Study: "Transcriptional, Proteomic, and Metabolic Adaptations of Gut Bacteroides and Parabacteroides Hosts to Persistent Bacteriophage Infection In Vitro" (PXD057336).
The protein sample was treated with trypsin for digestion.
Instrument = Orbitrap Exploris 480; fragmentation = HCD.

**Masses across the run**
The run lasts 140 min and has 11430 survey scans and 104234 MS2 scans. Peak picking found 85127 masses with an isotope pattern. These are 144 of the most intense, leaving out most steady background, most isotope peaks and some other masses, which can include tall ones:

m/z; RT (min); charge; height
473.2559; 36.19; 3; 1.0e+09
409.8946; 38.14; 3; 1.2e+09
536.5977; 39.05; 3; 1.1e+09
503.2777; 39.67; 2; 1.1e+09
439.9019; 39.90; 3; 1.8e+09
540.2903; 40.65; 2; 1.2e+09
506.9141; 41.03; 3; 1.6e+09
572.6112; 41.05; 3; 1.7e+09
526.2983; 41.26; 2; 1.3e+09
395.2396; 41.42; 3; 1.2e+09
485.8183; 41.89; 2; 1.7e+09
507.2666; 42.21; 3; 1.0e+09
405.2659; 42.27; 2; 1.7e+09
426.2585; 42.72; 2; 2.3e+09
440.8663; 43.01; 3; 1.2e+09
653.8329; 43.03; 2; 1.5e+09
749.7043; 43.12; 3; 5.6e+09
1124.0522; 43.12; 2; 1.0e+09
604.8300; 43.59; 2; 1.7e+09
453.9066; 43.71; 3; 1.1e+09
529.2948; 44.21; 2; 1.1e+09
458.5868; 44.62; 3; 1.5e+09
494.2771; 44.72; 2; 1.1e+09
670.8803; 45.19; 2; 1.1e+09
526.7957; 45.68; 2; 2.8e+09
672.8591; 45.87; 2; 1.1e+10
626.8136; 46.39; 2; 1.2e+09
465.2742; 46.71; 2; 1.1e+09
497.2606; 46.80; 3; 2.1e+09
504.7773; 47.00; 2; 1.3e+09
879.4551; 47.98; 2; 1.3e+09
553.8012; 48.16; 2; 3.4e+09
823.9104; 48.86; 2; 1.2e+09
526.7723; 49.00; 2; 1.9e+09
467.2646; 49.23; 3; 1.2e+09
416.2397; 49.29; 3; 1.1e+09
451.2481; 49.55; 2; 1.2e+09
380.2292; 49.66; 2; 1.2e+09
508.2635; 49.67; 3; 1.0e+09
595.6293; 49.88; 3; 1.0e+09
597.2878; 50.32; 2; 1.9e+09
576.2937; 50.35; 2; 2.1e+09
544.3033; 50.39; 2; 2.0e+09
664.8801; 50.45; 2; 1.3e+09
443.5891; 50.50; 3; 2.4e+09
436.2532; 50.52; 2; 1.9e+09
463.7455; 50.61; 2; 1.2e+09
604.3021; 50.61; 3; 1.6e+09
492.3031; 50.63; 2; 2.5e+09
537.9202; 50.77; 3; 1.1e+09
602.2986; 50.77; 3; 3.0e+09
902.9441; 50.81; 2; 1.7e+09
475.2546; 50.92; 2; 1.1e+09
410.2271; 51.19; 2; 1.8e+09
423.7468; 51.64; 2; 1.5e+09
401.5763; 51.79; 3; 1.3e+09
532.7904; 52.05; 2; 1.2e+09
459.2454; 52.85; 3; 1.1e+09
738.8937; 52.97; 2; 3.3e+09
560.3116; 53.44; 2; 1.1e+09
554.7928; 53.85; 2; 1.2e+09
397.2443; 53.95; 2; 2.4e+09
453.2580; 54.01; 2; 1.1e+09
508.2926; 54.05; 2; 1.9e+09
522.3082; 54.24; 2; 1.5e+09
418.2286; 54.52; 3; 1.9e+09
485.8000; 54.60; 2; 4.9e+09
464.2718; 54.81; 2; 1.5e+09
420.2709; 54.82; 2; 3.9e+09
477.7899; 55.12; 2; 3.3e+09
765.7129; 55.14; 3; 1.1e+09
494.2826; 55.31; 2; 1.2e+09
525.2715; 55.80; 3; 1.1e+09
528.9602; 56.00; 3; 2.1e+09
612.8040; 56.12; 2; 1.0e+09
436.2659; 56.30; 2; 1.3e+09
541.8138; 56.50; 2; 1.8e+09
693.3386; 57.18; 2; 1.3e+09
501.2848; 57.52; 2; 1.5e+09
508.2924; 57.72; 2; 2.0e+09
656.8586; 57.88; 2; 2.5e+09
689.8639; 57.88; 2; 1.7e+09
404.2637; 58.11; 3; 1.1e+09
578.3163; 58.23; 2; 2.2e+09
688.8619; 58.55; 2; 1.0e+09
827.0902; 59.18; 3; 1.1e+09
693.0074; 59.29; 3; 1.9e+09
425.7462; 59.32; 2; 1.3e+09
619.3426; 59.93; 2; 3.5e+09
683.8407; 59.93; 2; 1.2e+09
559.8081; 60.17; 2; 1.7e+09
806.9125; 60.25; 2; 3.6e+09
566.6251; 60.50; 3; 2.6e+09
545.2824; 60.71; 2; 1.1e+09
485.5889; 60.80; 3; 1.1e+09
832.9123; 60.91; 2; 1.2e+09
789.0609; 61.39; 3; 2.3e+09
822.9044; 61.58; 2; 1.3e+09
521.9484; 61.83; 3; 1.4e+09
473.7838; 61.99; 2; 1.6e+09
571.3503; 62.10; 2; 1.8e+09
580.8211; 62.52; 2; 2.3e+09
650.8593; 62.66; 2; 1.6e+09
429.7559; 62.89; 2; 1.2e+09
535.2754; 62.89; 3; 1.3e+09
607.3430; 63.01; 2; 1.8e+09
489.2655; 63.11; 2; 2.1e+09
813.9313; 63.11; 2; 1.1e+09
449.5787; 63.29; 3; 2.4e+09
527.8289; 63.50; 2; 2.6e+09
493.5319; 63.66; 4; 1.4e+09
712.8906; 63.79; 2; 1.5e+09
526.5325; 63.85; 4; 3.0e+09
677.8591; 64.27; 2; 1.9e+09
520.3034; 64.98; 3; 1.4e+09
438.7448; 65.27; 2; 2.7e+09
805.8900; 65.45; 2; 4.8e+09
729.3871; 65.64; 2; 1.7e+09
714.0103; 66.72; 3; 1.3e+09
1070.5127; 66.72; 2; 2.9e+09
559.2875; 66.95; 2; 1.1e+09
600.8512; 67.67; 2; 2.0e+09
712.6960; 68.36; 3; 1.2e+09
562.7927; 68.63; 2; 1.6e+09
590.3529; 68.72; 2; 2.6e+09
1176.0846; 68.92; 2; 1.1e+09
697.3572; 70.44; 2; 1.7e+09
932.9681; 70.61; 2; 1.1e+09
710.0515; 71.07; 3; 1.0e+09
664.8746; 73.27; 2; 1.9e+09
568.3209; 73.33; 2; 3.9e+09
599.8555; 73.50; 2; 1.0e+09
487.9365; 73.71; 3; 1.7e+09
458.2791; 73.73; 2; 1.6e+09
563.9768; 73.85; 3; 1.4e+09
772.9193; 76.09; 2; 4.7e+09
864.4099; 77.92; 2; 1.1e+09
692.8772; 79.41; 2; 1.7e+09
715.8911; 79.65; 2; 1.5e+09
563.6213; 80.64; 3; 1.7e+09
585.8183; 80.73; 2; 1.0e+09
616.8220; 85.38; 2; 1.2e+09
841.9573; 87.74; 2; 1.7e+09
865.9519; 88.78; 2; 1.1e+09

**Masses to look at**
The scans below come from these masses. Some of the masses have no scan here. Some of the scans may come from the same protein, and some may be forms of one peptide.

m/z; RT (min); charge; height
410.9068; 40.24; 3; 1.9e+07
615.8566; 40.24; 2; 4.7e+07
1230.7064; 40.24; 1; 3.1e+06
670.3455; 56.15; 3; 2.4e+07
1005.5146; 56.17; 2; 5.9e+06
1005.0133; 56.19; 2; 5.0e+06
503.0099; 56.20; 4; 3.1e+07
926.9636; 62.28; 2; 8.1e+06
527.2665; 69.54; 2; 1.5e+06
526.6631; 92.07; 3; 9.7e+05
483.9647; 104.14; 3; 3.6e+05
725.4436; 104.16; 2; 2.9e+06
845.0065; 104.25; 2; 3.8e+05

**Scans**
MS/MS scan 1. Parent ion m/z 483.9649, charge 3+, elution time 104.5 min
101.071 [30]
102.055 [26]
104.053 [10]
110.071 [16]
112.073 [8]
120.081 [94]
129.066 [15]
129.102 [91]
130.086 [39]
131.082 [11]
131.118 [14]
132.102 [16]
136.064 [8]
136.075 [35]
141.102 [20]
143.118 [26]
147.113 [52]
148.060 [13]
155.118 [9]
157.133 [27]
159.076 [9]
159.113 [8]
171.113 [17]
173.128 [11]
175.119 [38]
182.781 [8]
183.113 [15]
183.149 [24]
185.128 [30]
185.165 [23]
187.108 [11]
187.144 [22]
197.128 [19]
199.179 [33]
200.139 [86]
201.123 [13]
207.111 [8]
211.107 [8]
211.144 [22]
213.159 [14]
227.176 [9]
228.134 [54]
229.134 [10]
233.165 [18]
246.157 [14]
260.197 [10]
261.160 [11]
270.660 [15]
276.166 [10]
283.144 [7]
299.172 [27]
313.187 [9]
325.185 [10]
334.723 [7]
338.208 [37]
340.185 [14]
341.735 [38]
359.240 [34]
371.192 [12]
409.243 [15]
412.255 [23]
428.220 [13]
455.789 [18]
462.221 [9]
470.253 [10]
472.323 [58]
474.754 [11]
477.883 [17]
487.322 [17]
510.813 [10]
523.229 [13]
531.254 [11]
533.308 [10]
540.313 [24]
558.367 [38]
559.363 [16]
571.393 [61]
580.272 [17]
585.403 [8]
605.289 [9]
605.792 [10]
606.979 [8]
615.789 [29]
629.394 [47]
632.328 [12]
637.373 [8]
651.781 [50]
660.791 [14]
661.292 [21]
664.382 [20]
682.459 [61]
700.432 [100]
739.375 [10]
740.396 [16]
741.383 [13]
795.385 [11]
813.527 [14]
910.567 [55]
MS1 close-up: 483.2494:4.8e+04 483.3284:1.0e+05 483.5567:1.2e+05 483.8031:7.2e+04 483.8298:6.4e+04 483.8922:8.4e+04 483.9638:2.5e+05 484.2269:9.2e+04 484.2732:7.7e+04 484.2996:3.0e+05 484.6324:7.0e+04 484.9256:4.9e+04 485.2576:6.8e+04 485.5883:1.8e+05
Peaks accounted for: 175.12 y1; 246.16 y2; 359.24 y3; 472.32 y4; 571.39 y5; 700.43 y6; 813.53 y7; 910.57 y8; 455.79 y8^2; 228.13 b2; 299.17 b3; 412.26 b4; 540.31 b5; 510.81 y9-18^2; 211.11 b2-17; 200.14 a2; 313.19 int. ALQ; 340.19 int. PLE; 101.07 imm(Q); 102.06 imm(E)
Proposed sequence: NIALQPLEVIIAR [high, 99%]
Protein: GH3 auxin-responsive promoter (EAJ06_10345, A0A4Q5HG84, Bacteroides intestinalis)

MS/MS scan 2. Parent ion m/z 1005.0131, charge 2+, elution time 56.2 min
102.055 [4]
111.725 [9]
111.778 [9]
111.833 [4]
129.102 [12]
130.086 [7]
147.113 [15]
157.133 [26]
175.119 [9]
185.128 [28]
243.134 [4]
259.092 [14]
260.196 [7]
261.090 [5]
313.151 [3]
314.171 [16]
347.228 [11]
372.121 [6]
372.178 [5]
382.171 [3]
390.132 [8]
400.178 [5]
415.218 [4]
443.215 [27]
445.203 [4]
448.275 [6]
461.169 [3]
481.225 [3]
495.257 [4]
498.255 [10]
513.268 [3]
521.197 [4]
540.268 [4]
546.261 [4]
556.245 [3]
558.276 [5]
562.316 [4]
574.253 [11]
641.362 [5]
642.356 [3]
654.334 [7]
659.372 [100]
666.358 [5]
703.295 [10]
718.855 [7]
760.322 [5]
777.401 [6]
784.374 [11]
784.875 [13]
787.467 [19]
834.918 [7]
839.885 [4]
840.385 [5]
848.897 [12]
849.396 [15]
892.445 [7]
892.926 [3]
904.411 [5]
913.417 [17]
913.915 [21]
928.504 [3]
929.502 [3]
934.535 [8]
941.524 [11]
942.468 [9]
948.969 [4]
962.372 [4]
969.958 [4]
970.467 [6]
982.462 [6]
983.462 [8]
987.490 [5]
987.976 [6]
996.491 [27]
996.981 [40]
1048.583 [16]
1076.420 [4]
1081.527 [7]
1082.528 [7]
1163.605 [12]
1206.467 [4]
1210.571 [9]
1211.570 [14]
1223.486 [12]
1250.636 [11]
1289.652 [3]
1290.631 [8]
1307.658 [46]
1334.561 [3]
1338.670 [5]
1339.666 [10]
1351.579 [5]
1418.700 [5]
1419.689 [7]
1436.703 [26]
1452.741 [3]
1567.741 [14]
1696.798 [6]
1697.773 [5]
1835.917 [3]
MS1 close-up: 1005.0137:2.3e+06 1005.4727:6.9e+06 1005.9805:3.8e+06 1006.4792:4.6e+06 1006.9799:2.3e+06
Peaks accounted for: 175.12 y1; 666.36 y5; 982.46 y8; 1081.53 y9; 1210.57 y10; 1338.67 y11; 558.28 b5; 928.50 b8; 540.27 b5-18; 996.49 precursor-17^2; 102.06 imm(E); 929.50 b8 M+1; 1082.53 y9 M+1
Proposed sequence: ILDDTLKEVNSDYEAKR [fairly high, 90%]
Protein: GH3 auxin-responsive promoter (EAJ06_10345, A0A4Q5HG84, Bacteroides intestinalis)

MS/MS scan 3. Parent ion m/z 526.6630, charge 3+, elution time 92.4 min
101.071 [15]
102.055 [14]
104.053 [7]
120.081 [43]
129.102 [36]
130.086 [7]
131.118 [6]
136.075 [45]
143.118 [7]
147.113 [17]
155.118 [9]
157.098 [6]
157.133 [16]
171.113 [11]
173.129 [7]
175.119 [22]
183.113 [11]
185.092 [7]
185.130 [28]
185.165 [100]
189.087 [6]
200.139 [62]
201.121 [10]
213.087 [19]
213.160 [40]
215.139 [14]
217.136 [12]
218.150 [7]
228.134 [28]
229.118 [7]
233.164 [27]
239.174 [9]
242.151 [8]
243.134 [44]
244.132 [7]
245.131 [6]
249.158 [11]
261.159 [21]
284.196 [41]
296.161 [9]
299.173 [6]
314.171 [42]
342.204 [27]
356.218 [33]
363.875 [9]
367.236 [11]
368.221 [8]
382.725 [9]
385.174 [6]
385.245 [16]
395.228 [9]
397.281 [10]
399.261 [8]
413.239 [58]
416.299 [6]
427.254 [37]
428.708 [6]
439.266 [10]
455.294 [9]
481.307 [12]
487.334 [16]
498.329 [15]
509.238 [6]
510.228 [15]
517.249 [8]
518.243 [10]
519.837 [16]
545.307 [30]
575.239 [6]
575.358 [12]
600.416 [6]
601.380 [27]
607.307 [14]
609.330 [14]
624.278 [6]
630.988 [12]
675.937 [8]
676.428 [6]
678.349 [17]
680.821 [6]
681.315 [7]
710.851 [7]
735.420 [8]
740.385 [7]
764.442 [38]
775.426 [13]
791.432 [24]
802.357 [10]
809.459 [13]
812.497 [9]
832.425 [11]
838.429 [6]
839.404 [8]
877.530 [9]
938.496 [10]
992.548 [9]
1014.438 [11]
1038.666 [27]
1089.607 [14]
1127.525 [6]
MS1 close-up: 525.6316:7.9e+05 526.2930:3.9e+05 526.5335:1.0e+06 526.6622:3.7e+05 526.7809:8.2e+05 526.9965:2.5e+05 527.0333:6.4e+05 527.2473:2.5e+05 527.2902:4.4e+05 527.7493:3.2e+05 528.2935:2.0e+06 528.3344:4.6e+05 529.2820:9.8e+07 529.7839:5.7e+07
Compared with scan 1, this peptide measures about 128.09 Da heavier. The peaks in common include scan 1's b2 and b3. Moved by the same mass, divided by the ion's charge: scan 1's y3 to 487.33 (y4 here), y4 to 600.42 (y5 here), y8 to 1038.67 (y9 here), y8^2 to 519.84 (y9^2 here).
Peaks accounted for: 147.11 y1; 487.33 y4; 600.42 y5; 1038.67 y9; 519.84 y9^2; 228.13 b2; 299.17 b3; 129.10 y1-18; 130.09 y1-17; 575.36 y10-17^2; 395.23 b4-17; 200.14 a2; 101.07 imm(Q); 102.06 imm(E)
Proposed sequence: NIALQPLEVIIARK [fairly high, 90%]
Protein: GH3 auxin-responsive promoter (EAJ06_10345, A0A4Q5HG84, Bacteroides intestinalis)
Further peaks fit a co-eluting peptide: VINLDKDSEPDIYNAIKR (4+), giving 175.12 y1; 213.16 b2; 416.30 y3; 601.38 y5; 764.44 y6; 877.53 y7; 992.55 y8; 1089.61 y9

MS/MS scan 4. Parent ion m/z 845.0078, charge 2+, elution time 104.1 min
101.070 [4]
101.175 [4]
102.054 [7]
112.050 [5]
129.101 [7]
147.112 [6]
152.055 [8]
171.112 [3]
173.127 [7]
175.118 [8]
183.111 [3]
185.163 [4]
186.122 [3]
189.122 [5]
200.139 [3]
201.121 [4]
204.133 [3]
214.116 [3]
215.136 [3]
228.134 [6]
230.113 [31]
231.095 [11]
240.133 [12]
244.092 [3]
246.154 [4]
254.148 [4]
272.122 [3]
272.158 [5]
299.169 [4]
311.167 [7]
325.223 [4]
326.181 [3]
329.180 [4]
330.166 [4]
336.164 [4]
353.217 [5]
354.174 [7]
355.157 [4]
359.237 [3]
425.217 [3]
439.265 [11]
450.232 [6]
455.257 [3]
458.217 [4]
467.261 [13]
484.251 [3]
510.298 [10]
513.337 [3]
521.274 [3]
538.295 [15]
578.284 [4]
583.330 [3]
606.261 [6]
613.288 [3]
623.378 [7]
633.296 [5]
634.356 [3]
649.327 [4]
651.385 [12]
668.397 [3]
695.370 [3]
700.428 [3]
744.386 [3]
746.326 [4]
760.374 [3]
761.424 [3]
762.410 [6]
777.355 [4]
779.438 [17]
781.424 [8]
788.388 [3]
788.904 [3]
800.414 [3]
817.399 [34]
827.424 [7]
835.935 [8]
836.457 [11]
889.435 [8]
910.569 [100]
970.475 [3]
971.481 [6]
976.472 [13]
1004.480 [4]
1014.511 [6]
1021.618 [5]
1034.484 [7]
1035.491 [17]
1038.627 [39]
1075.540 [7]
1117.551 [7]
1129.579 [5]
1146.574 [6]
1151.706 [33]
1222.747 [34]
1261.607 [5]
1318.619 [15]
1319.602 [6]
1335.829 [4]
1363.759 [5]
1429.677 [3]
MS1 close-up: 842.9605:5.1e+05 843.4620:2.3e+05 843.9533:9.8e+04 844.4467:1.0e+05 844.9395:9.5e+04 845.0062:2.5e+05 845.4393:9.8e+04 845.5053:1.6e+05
Relative to scan 1, the neutral mass is about 239.13 Da heavier. Shared peaks include scan 1's y1, y2, y3, y6 and y8. Shifted by that mass: scan 1's b2 to 467.26 (b4 here), b3 to 538.30 (b5 here), b4 to 651.39 (b6 here), b5 to 779.44 (b7 here).
Peaks accounted for: 175.12 y1; 246.15 y2; 359.24 y3; 700.43 y6; 910.57 y8; 1038.63 y9; 1151.71 y10; 1222.75 y11; 1335.83 y12; 240.13 b2; 354.17 b3; 467.26 b4; 538.30 b5; 651.39 b6; 779.44 b7; 336.16 b3-18; 450.23 b4-17; 521.27 b5-17; 634.36 b6-17; 761.42 b7-18; 762.41 b7-17; 326.18 a3; 439.27 a4; 510.30 a5; 200.14 int. NI-28; 228.13 int. NI; 299.17 int. NIA; 101.07 imm(Q); 102.05 imm(E)
Proposed sequence: [-17.0265]-QKNIALQPLEVIIAR [high, 99%]
Protein: GH3 auxin-responsive promoter (EAJ06_10345, A0A4Q5HG84, Bacteroides intestinalis)
Further peaks fit a co-eluting peptide: IGTVGDAVSYIEEHAK (2+), giving 147.11 y1; 171.11 b2; 272.16 b3; 484.25 y4; 613.29 y5; 800.41 b9; 889.44 y7; 976.47 y8; 1075.54 y9; 1146.57 y10; 1261.61 y11; 1318.62 y12

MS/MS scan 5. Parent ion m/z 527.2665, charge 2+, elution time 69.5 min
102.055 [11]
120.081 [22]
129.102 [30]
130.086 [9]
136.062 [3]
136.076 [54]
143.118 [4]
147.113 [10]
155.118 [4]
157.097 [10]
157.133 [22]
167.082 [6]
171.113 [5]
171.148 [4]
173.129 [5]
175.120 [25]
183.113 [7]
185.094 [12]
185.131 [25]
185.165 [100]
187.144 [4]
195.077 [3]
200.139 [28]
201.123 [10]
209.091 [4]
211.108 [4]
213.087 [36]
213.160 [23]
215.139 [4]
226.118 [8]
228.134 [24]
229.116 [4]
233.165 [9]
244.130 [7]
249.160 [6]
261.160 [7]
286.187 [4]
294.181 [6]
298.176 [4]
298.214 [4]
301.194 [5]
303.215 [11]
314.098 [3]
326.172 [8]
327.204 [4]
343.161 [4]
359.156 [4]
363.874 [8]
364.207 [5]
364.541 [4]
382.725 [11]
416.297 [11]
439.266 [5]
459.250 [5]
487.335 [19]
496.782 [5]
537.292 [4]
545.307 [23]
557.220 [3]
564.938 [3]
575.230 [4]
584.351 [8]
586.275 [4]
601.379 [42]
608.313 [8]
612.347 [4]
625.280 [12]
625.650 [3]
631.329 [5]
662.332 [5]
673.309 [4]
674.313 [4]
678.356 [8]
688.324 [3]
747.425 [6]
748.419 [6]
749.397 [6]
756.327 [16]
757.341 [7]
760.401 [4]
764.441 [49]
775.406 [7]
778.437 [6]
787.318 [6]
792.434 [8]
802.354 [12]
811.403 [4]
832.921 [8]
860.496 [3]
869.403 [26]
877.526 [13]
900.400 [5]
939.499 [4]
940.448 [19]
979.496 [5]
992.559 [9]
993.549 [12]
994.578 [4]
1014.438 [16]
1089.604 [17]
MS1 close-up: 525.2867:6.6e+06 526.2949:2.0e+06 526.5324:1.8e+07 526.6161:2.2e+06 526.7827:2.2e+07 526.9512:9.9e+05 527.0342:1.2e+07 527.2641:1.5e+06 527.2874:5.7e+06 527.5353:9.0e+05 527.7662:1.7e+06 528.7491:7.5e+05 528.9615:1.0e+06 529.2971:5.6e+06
Peaks accounted for: 147.11 y1; 625.28 y5; 756.33 y6; 869.40 y7; 940.45 y8; 185.13 b2; 298.21 b3; 129.10 y1-18; 130.09 y1-17; 157.13 a2; 102.06 imm(E); 120.08 imm(F)
Proposed sequence: IALMSDFEK [fairly high, 90%]
Protein: GH3 auxin-responsive promoter (EAJ06_10345, A0A4Q5HG84, Bacteroides intestinalis)
Further peaks fit a co-eluting peptide: VINLDKDSEPDIYNAIKR (4+), giving 175.12 y1; 213.16 b2; 303.22 y2; 327.20 b3; 416.30 y3; 487.34 y4; 601.38 y5; 764.44 y6; 877.53 y7; 992.56 y8; 1089.60 y9

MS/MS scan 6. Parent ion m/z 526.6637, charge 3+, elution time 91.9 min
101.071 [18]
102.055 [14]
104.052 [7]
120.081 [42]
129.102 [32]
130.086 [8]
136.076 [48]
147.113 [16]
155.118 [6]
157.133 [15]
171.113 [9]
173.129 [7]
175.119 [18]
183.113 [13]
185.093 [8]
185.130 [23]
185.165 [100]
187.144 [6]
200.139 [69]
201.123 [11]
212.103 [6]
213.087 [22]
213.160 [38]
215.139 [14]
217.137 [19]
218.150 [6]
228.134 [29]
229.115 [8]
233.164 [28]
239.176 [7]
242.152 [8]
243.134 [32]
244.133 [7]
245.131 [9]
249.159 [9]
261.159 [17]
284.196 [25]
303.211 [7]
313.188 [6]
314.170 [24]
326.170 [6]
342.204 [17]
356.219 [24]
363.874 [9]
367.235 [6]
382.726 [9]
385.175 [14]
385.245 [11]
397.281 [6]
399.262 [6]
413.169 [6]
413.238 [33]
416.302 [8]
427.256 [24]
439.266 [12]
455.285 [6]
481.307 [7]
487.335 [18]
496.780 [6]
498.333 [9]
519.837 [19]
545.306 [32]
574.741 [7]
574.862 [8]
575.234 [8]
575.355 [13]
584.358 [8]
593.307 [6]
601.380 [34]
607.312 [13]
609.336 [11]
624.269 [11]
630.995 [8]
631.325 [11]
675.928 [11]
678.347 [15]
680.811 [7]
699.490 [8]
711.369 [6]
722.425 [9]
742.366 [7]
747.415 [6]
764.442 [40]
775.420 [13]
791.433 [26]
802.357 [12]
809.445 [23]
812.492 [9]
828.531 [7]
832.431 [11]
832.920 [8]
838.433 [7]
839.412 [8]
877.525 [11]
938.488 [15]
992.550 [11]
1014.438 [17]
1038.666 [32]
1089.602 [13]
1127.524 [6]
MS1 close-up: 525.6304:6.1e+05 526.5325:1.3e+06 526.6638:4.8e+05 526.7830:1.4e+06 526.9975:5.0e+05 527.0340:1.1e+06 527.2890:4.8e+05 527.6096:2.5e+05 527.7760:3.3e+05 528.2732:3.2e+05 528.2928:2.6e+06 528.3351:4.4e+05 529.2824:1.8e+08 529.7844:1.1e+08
The same precursor as scan 3 and at about the same time. The peaks in common include scan 3's b2, y1, y4, y9 and y9^2.
Peaks accounted for: 147.11 y1; 303.21 y2; 487.34 y4; 699.49 y6; 828.53 y7; 1038.67 y9; 519.84 y9^2; 675.93 y12^2; 228.13 b2; 129.10 y1-18; 130.09 y1-17; 574.86 y10-18^2; 575.36 y10-17^2; 200.14 a2; 101.07 imm(Q); 102.06 imm(E)
Proposed sequence: NIALQPLEVIIARK [high, 99%]
Protein: GH3 auxin-responsive promoter (EAJ06_10345, A0A4Q5HG84, Bacteroides intestinalis)
Further peaks fit a co-eluting peptide: VINLDKDSEPDIYNAIKR (4+), giving 175.12 y1; 213.16 b2; 601.38 y5; 764.44 y6; 877.53 y7; 992.55 y8; 1089.60 y9

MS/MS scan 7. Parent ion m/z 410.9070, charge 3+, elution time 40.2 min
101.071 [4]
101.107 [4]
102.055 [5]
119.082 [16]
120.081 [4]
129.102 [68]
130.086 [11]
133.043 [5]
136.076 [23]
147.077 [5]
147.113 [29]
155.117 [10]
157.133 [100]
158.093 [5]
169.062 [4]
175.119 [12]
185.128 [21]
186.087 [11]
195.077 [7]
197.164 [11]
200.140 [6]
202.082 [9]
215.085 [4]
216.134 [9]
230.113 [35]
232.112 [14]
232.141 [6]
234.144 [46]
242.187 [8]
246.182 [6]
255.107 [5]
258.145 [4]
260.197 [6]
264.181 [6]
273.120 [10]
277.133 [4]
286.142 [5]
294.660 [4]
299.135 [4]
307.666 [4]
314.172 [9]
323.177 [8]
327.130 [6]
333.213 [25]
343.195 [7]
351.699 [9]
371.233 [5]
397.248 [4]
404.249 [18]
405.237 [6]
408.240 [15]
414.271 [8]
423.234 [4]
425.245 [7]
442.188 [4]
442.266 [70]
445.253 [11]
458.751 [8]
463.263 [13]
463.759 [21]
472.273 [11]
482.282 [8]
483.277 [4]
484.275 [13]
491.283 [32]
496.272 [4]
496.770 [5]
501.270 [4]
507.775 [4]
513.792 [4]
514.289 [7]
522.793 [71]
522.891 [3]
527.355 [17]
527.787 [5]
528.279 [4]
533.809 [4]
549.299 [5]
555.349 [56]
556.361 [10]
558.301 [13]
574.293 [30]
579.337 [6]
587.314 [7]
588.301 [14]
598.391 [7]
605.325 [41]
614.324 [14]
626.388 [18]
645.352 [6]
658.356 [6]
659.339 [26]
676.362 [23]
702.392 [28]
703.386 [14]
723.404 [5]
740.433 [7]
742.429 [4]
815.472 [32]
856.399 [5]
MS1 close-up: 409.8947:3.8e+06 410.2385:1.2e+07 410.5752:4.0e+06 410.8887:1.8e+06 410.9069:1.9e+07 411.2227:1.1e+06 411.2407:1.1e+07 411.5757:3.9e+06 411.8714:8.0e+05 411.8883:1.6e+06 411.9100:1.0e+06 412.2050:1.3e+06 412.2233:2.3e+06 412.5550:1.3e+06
Peaks accounted for: 147.11 y1; 234.14 y2; 333.21 y3; 404.25 y4; 491.28 y5; 605.33 y6; 676.36 y7; 242.19 b2; 371.23 b3; 442.27 b4; 555.35 b5; 626.39 b6; 740.43 b7; 129.10 y1-18; 130.09 y1-17; 216.13 y2-18; 587.31 y6-18; 588.30 y6-17; 658.36 y7-18; 659.34 y7-17; 723.40 b7-17; 101.11 a1; 414.27 a4; 527.36 a5; 598.39 a6; 255.11 int. ANS-18; 258.15 int. SAV; 273.12 int. ANS; 314.17 int. IEA; 102.06 imm(E)
Proposed sequence: KIEAIANSAVSK [high, 99%]
Protein: GH3 auxin-responsive promoter (EAJ06_10345, A0A4Q5HG84, Bacteroides intestinalis)
Further peaks fit a co-eluting peptide: AITQLKENVGR (3+), giving 175.12 y1; 185.13 b2; 232.14 y2; 445.25 y4; 574.29 y5; 702.39 y6; 815.47 y7

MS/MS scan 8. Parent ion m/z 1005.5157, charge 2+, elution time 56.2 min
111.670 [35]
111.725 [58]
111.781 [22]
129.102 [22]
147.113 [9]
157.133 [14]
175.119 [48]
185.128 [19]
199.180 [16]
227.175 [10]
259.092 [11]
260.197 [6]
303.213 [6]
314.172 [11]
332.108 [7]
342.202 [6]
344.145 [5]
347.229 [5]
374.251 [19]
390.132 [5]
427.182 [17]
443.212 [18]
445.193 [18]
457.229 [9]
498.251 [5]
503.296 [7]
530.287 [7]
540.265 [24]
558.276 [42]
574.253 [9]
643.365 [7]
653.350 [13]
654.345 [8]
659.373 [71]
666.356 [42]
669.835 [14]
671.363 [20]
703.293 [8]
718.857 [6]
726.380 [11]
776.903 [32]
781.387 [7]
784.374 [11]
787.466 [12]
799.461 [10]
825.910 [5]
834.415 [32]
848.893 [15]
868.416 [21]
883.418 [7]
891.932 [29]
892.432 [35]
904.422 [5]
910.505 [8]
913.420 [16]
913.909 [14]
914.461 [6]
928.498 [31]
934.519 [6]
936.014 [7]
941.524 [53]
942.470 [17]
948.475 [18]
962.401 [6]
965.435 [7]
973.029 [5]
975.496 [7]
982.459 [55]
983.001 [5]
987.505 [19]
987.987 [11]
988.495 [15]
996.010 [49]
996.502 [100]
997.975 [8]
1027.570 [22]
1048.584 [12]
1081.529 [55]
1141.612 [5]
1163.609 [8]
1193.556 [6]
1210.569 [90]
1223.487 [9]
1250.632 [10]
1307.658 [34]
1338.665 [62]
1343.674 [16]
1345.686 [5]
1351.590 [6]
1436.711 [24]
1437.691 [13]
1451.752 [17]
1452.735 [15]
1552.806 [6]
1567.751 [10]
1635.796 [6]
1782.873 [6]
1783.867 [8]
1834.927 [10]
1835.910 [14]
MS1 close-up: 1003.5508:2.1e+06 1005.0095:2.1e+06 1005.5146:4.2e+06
Peaks accounted for: 175.12 y1; 303.21 y2; 374.25 y3; 503.30 y4; 666.36 y5; 781.39 y6; 868.42 y7; 982.46 y8; 1081.53 y9; 1210.57 y10; 1338.67 y11; 669.84 y11^2; 1451.75 y12; 726.38 y12^2; 1552.81 y13; 776.90 y13^2; 834.42 y14^2; 1782.87 y15; 891.93 y15^2; 948.48 y16^2; 227.18 b2; 342.20 b3; 457.23 b4; 558.28 b5; 671.36 b6; 799.46 b7; 928.50 b8; 1027.57 b9; 1141.61 b10; 1343.67 b12; 1635.80 b14; 1834.93 b16; 965.44 y8-17; 1193.56 y10-17; 825.91 y14-17^2; 883.42 y15-17^2; 540.27 b5-18; 653.35 b6-18; 199.18 a2; 530.29 a5; 643.37 a6; 996.01 precursor-18^2; 996.50 precursor-17^2; 332.11 int. DDT; 344.15 int. LDD; 445.19 int. LDDT; 892.43 y15^2 M+1; 1783.87 y15 M+1
Proposed sequence: ILDDTLKEVNSDYEAKR selected as M+1 [high, 99%]
Protein: GH3 auxin-responsive promoter (EAJ06_10345, A0A4Q5HG84, Bacteroides intestinalis)

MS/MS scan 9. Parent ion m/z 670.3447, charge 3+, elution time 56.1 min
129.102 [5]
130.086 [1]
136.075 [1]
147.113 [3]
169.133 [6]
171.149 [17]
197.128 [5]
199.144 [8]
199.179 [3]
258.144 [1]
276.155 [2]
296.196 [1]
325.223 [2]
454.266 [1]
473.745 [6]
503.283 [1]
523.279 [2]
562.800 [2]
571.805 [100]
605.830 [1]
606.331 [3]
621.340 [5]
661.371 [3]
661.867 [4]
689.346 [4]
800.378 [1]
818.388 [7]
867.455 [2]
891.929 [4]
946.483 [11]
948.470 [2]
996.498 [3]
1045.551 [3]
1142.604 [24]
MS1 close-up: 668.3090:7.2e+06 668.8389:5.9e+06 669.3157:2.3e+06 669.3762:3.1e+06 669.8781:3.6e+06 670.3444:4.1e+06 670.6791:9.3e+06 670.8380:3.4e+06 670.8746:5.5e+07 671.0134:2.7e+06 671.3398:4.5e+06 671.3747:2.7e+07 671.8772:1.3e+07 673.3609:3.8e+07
Peaks accounted for: 891.93 y15^2; 948.47 y16^2; 818.39 b14^2; 562.80 b10-17^2; 605.83 b11-18^2; 199.18 a2; 136.08 imm(Y)
Proposed sequence: ILDDTLKEVNSDYEAKR [low, 60%]
Protein: GH3 auxin-responsive promoter (EAJ06_10345, A0A4Q5HG84, Bacteroides intestinalis), if the peptide is right

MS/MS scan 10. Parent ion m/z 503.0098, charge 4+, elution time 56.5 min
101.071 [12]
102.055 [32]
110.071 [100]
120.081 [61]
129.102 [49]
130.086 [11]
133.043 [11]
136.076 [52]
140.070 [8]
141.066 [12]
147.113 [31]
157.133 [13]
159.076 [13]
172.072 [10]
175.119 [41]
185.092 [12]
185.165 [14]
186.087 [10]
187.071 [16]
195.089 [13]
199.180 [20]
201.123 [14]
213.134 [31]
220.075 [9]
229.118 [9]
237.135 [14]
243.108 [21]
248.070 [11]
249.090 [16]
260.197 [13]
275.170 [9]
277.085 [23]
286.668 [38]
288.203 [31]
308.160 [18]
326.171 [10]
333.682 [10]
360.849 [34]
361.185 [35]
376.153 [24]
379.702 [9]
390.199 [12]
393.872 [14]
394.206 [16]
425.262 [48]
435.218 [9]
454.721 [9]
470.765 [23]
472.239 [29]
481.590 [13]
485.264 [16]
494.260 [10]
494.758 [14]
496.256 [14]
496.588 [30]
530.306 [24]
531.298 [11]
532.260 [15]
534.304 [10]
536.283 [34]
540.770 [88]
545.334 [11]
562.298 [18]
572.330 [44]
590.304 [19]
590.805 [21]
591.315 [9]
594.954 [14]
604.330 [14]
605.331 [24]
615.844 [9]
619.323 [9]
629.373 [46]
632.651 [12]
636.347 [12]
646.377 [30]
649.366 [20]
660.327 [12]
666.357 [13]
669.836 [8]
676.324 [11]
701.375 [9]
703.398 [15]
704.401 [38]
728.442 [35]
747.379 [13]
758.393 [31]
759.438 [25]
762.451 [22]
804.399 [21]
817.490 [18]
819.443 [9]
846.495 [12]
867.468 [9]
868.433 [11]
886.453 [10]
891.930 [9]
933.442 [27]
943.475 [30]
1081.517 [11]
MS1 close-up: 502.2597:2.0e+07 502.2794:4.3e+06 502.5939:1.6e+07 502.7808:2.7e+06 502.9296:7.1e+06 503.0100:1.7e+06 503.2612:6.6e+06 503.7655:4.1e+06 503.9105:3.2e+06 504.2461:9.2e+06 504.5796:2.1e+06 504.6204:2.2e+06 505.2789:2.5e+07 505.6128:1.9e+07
Peaks accounted for: 175.12 y1; 666.36 y5; 333.68 y5^2; 669.84 y11^2; 891.93 y15^2; 594.95 y15^3; 632.65 y16^3; 532.26 y9-18^2; 562.30 b10-18^2; 199.18 a2; 102.06 imm(E); 136.08 imm(Y)
Proposed sequence: ILDDTLKEVNSDYEAKR [fairly high, 90%]
Protein: GH3 auxin-responsive promoter (EAJ06_10345, A0A4Q5HG84, Bacteroides intestinalis)

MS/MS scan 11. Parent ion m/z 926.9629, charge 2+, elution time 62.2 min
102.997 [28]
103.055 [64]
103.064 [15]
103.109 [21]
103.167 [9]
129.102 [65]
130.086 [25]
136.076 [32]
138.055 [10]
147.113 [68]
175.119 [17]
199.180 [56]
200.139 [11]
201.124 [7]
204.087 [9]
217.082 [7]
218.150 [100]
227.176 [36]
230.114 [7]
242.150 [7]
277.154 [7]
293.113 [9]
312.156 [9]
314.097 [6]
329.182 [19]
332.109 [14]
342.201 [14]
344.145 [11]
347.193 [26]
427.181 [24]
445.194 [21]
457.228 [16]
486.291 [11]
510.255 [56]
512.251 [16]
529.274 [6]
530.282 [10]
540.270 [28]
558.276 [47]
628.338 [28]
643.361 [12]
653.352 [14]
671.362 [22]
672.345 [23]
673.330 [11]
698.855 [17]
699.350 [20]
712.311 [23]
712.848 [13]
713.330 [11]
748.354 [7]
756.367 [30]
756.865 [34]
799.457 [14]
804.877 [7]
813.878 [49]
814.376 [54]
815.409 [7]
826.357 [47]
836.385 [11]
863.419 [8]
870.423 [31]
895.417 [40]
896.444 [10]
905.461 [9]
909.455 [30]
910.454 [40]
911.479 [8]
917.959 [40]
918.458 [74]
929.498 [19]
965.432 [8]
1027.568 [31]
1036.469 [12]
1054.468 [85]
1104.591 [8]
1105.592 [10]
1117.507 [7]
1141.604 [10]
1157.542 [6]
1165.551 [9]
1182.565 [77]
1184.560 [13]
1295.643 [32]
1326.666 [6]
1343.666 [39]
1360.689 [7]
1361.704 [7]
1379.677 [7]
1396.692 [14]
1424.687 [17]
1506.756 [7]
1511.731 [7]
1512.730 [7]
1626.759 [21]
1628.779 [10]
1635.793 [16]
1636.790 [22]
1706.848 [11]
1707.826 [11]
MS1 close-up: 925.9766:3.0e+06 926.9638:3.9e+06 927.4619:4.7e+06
Compared with scan 2, this peptide measures about 156.10 Da lighter. Recurring here: scan 2's b5. Shifted by that mass: scan 2's y5 to 510.26 (y4 here), y8 to 826.36 (y7 here), y10 to 1054.47 (y9 here), y11 to 1182.57 (y10 here).
Peaks accounted for: 147.11 y1; 218.15 y2; 347.19 y3; 510.26 y4; 712.31 y6; 826.36 y7; 1054.47 y9; 1182.57 y10; 1295.64 y11; 1396.69 y12; 698.86 y12^2; 1511.73 y13; 756.37 y13^2; 1626.76 y14; 813.88 y14^2; 870.42 y15^2; 227.18 b2; 342.20 b3; 457.23 b4; 558.28 b5; 671.36 b6; 799.46 b7; 1027.57 b9; 1141.60 b10; 1343.67 b12; 672.35 b12^2; 1506.76 b13; 1635.79 b14; 129.10 y1-18; 130.09 y1-17; 200.14 y2-18; 201.12 y2-17; 329.18 y3-18; 1036.47 y9-18; 1165.55 y10-17; 1379.68 y12-17; 804.88 y14-18^2; 540.27 b5-18; 653.35 b6-18; 911.48 b8-17; 199.18 a2; 530.28 a5; 917.96 precursor-18^2; 918.46 precursor-17^2; 217.08 int. DT; 293.11 int. YE; 314.10 int. DDT-18; 332.11 int. DDT; 344.15 int. LDD; 445.19 int. LDDT; 136.08 imm(Y); 756.87 y13^2 M+1; 814.38 y14^2 M+1; 1512.73 y13 M+1; 1636.79 b14 M+1
Proposed sequence: ILDDTLKEVNSDYEAK [high, 99%]
Protein: GH3 auxin-responsive promoter (EAJ06_10345, A0A4Q5HG84, Bacteroides intestinalis)

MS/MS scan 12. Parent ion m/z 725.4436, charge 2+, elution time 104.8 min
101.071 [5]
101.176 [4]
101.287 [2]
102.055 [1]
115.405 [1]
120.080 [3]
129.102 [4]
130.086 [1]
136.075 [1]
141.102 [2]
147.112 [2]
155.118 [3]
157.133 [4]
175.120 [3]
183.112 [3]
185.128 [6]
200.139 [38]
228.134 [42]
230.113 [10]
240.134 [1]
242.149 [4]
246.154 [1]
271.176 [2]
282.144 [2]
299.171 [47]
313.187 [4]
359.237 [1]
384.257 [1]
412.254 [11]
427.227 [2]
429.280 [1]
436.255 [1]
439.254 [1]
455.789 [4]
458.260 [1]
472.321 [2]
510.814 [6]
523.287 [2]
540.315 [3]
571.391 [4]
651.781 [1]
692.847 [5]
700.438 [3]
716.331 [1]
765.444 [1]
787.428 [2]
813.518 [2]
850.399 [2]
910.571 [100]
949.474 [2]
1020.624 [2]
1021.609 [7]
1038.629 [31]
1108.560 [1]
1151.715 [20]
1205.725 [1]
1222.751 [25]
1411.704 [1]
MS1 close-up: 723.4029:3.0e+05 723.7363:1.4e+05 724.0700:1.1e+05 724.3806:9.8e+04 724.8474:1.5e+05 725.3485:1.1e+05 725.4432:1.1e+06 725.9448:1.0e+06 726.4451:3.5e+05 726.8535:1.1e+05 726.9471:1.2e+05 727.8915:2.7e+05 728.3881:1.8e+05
Same neutral mass as scan 1, in a different charge state and at about the same time. Shared peaks include scan 1's y2, y3, y4, y5, y6, y7, y8 and y8^2.
Peaks accounted for: 175.12 y1; 246.15 y2; 359.24 y3; 472.32 y4; 571.39 y5; 700.44 y6; 813.52 y7; 910.57 y8; 455.79 y8^2; 1038.63 y9; 1151.72 y10; 1222.75 y11; 228.13 b2; 299.17 b3; 412.25 b4; 540.32 b5; 1020.62 y9-18; 1021.61 y9-17; 510.81 y9-18^2; 1205.73 y11-17; 282.14 b3-17; 523.29 b5-17; 200.14 a2; 271.18 a3; 384.26 a4; 157.13 int. IA-28; 185.13 int. IA; 242.15 int. LQ; 313.19 int. ALQ; 439.25 int. PLEV; 101.07 imm(Q); 102.06 imm(E)
Proposed sequence: NIALQPLEVIIAR [high, 99%]
Protein: GH3 auxin-responsive promoter (EAJ06_10345, A0A4Q5HG84, Bacteroides intestinalis)

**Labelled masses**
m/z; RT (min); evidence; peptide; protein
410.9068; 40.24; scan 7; KIEAIANSAVSK; GH3 auxin-responsive promoter (A0A4Q5HG84)
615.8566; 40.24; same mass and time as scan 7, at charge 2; KIEAIANSAVSK; GH3 auxin-responsive promoter (A0A4Q5HG84)
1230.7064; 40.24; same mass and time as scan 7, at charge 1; KIEAIANSAVSK; GH3 auxin-responsive promoter (A0A4Q5HG84)
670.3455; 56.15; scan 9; ILDDTLKEVNSDYEAKR (uncertain); GH3 auxin-responsive promoter (A0A4Q5HG84), if the peptide is right
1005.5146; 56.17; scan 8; ILDDTLKEVNSDYEAKR selected as M+1; GH3 auxin-responsive promoter (A0A4Q5HG84)
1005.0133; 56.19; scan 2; ILDDTLKEVNSDYEAKR; GH3 auxin-responsive promoter (A0A4Q5HG84)
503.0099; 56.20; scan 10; ILDDTLKEVNSDYEAKR; GH3 auxin-responsive promoter (A0A4Q5HG84)
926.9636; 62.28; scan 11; ILDDTLKEVNSDYEAK; GH3 auxin-responsive promoter (A0A4Q5HG84)
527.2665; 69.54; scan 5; IALMSDFEK; GH3 auxin-responsive promoter (A0A4Q5HG84)
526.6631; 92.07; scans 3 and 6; NIALQPLEVIIARK; GH3 auxin-responsive promoter (A0A4Q5HG84)
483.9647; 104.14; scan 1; NIALQPLEVIIAR; GH3 auxin-responsive promoter (A0A4Q5HG84)
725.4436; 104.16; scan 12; NIALQPLEVIIAR; GH3 auxin-responsive promoter (A0A4Q5HG84)
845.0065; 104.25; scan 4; [-17.0265]-QKNIALQPLEVIIAR; GH3 auxin-responsive promoter (A0A4Q5HG84)

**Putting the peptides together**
- Scans 1, 2, 3, 4, 5, 6, 7, 8, 10, 11 and 12: 7 peptides of GH3 auxin-responsive promoter (EAJ06_10345, A0A4Q5HG84, Bacteroides intestinalis). These scans cover residues 189-209 and 434-466 of its 503 residues. Scan 9 may belong here too.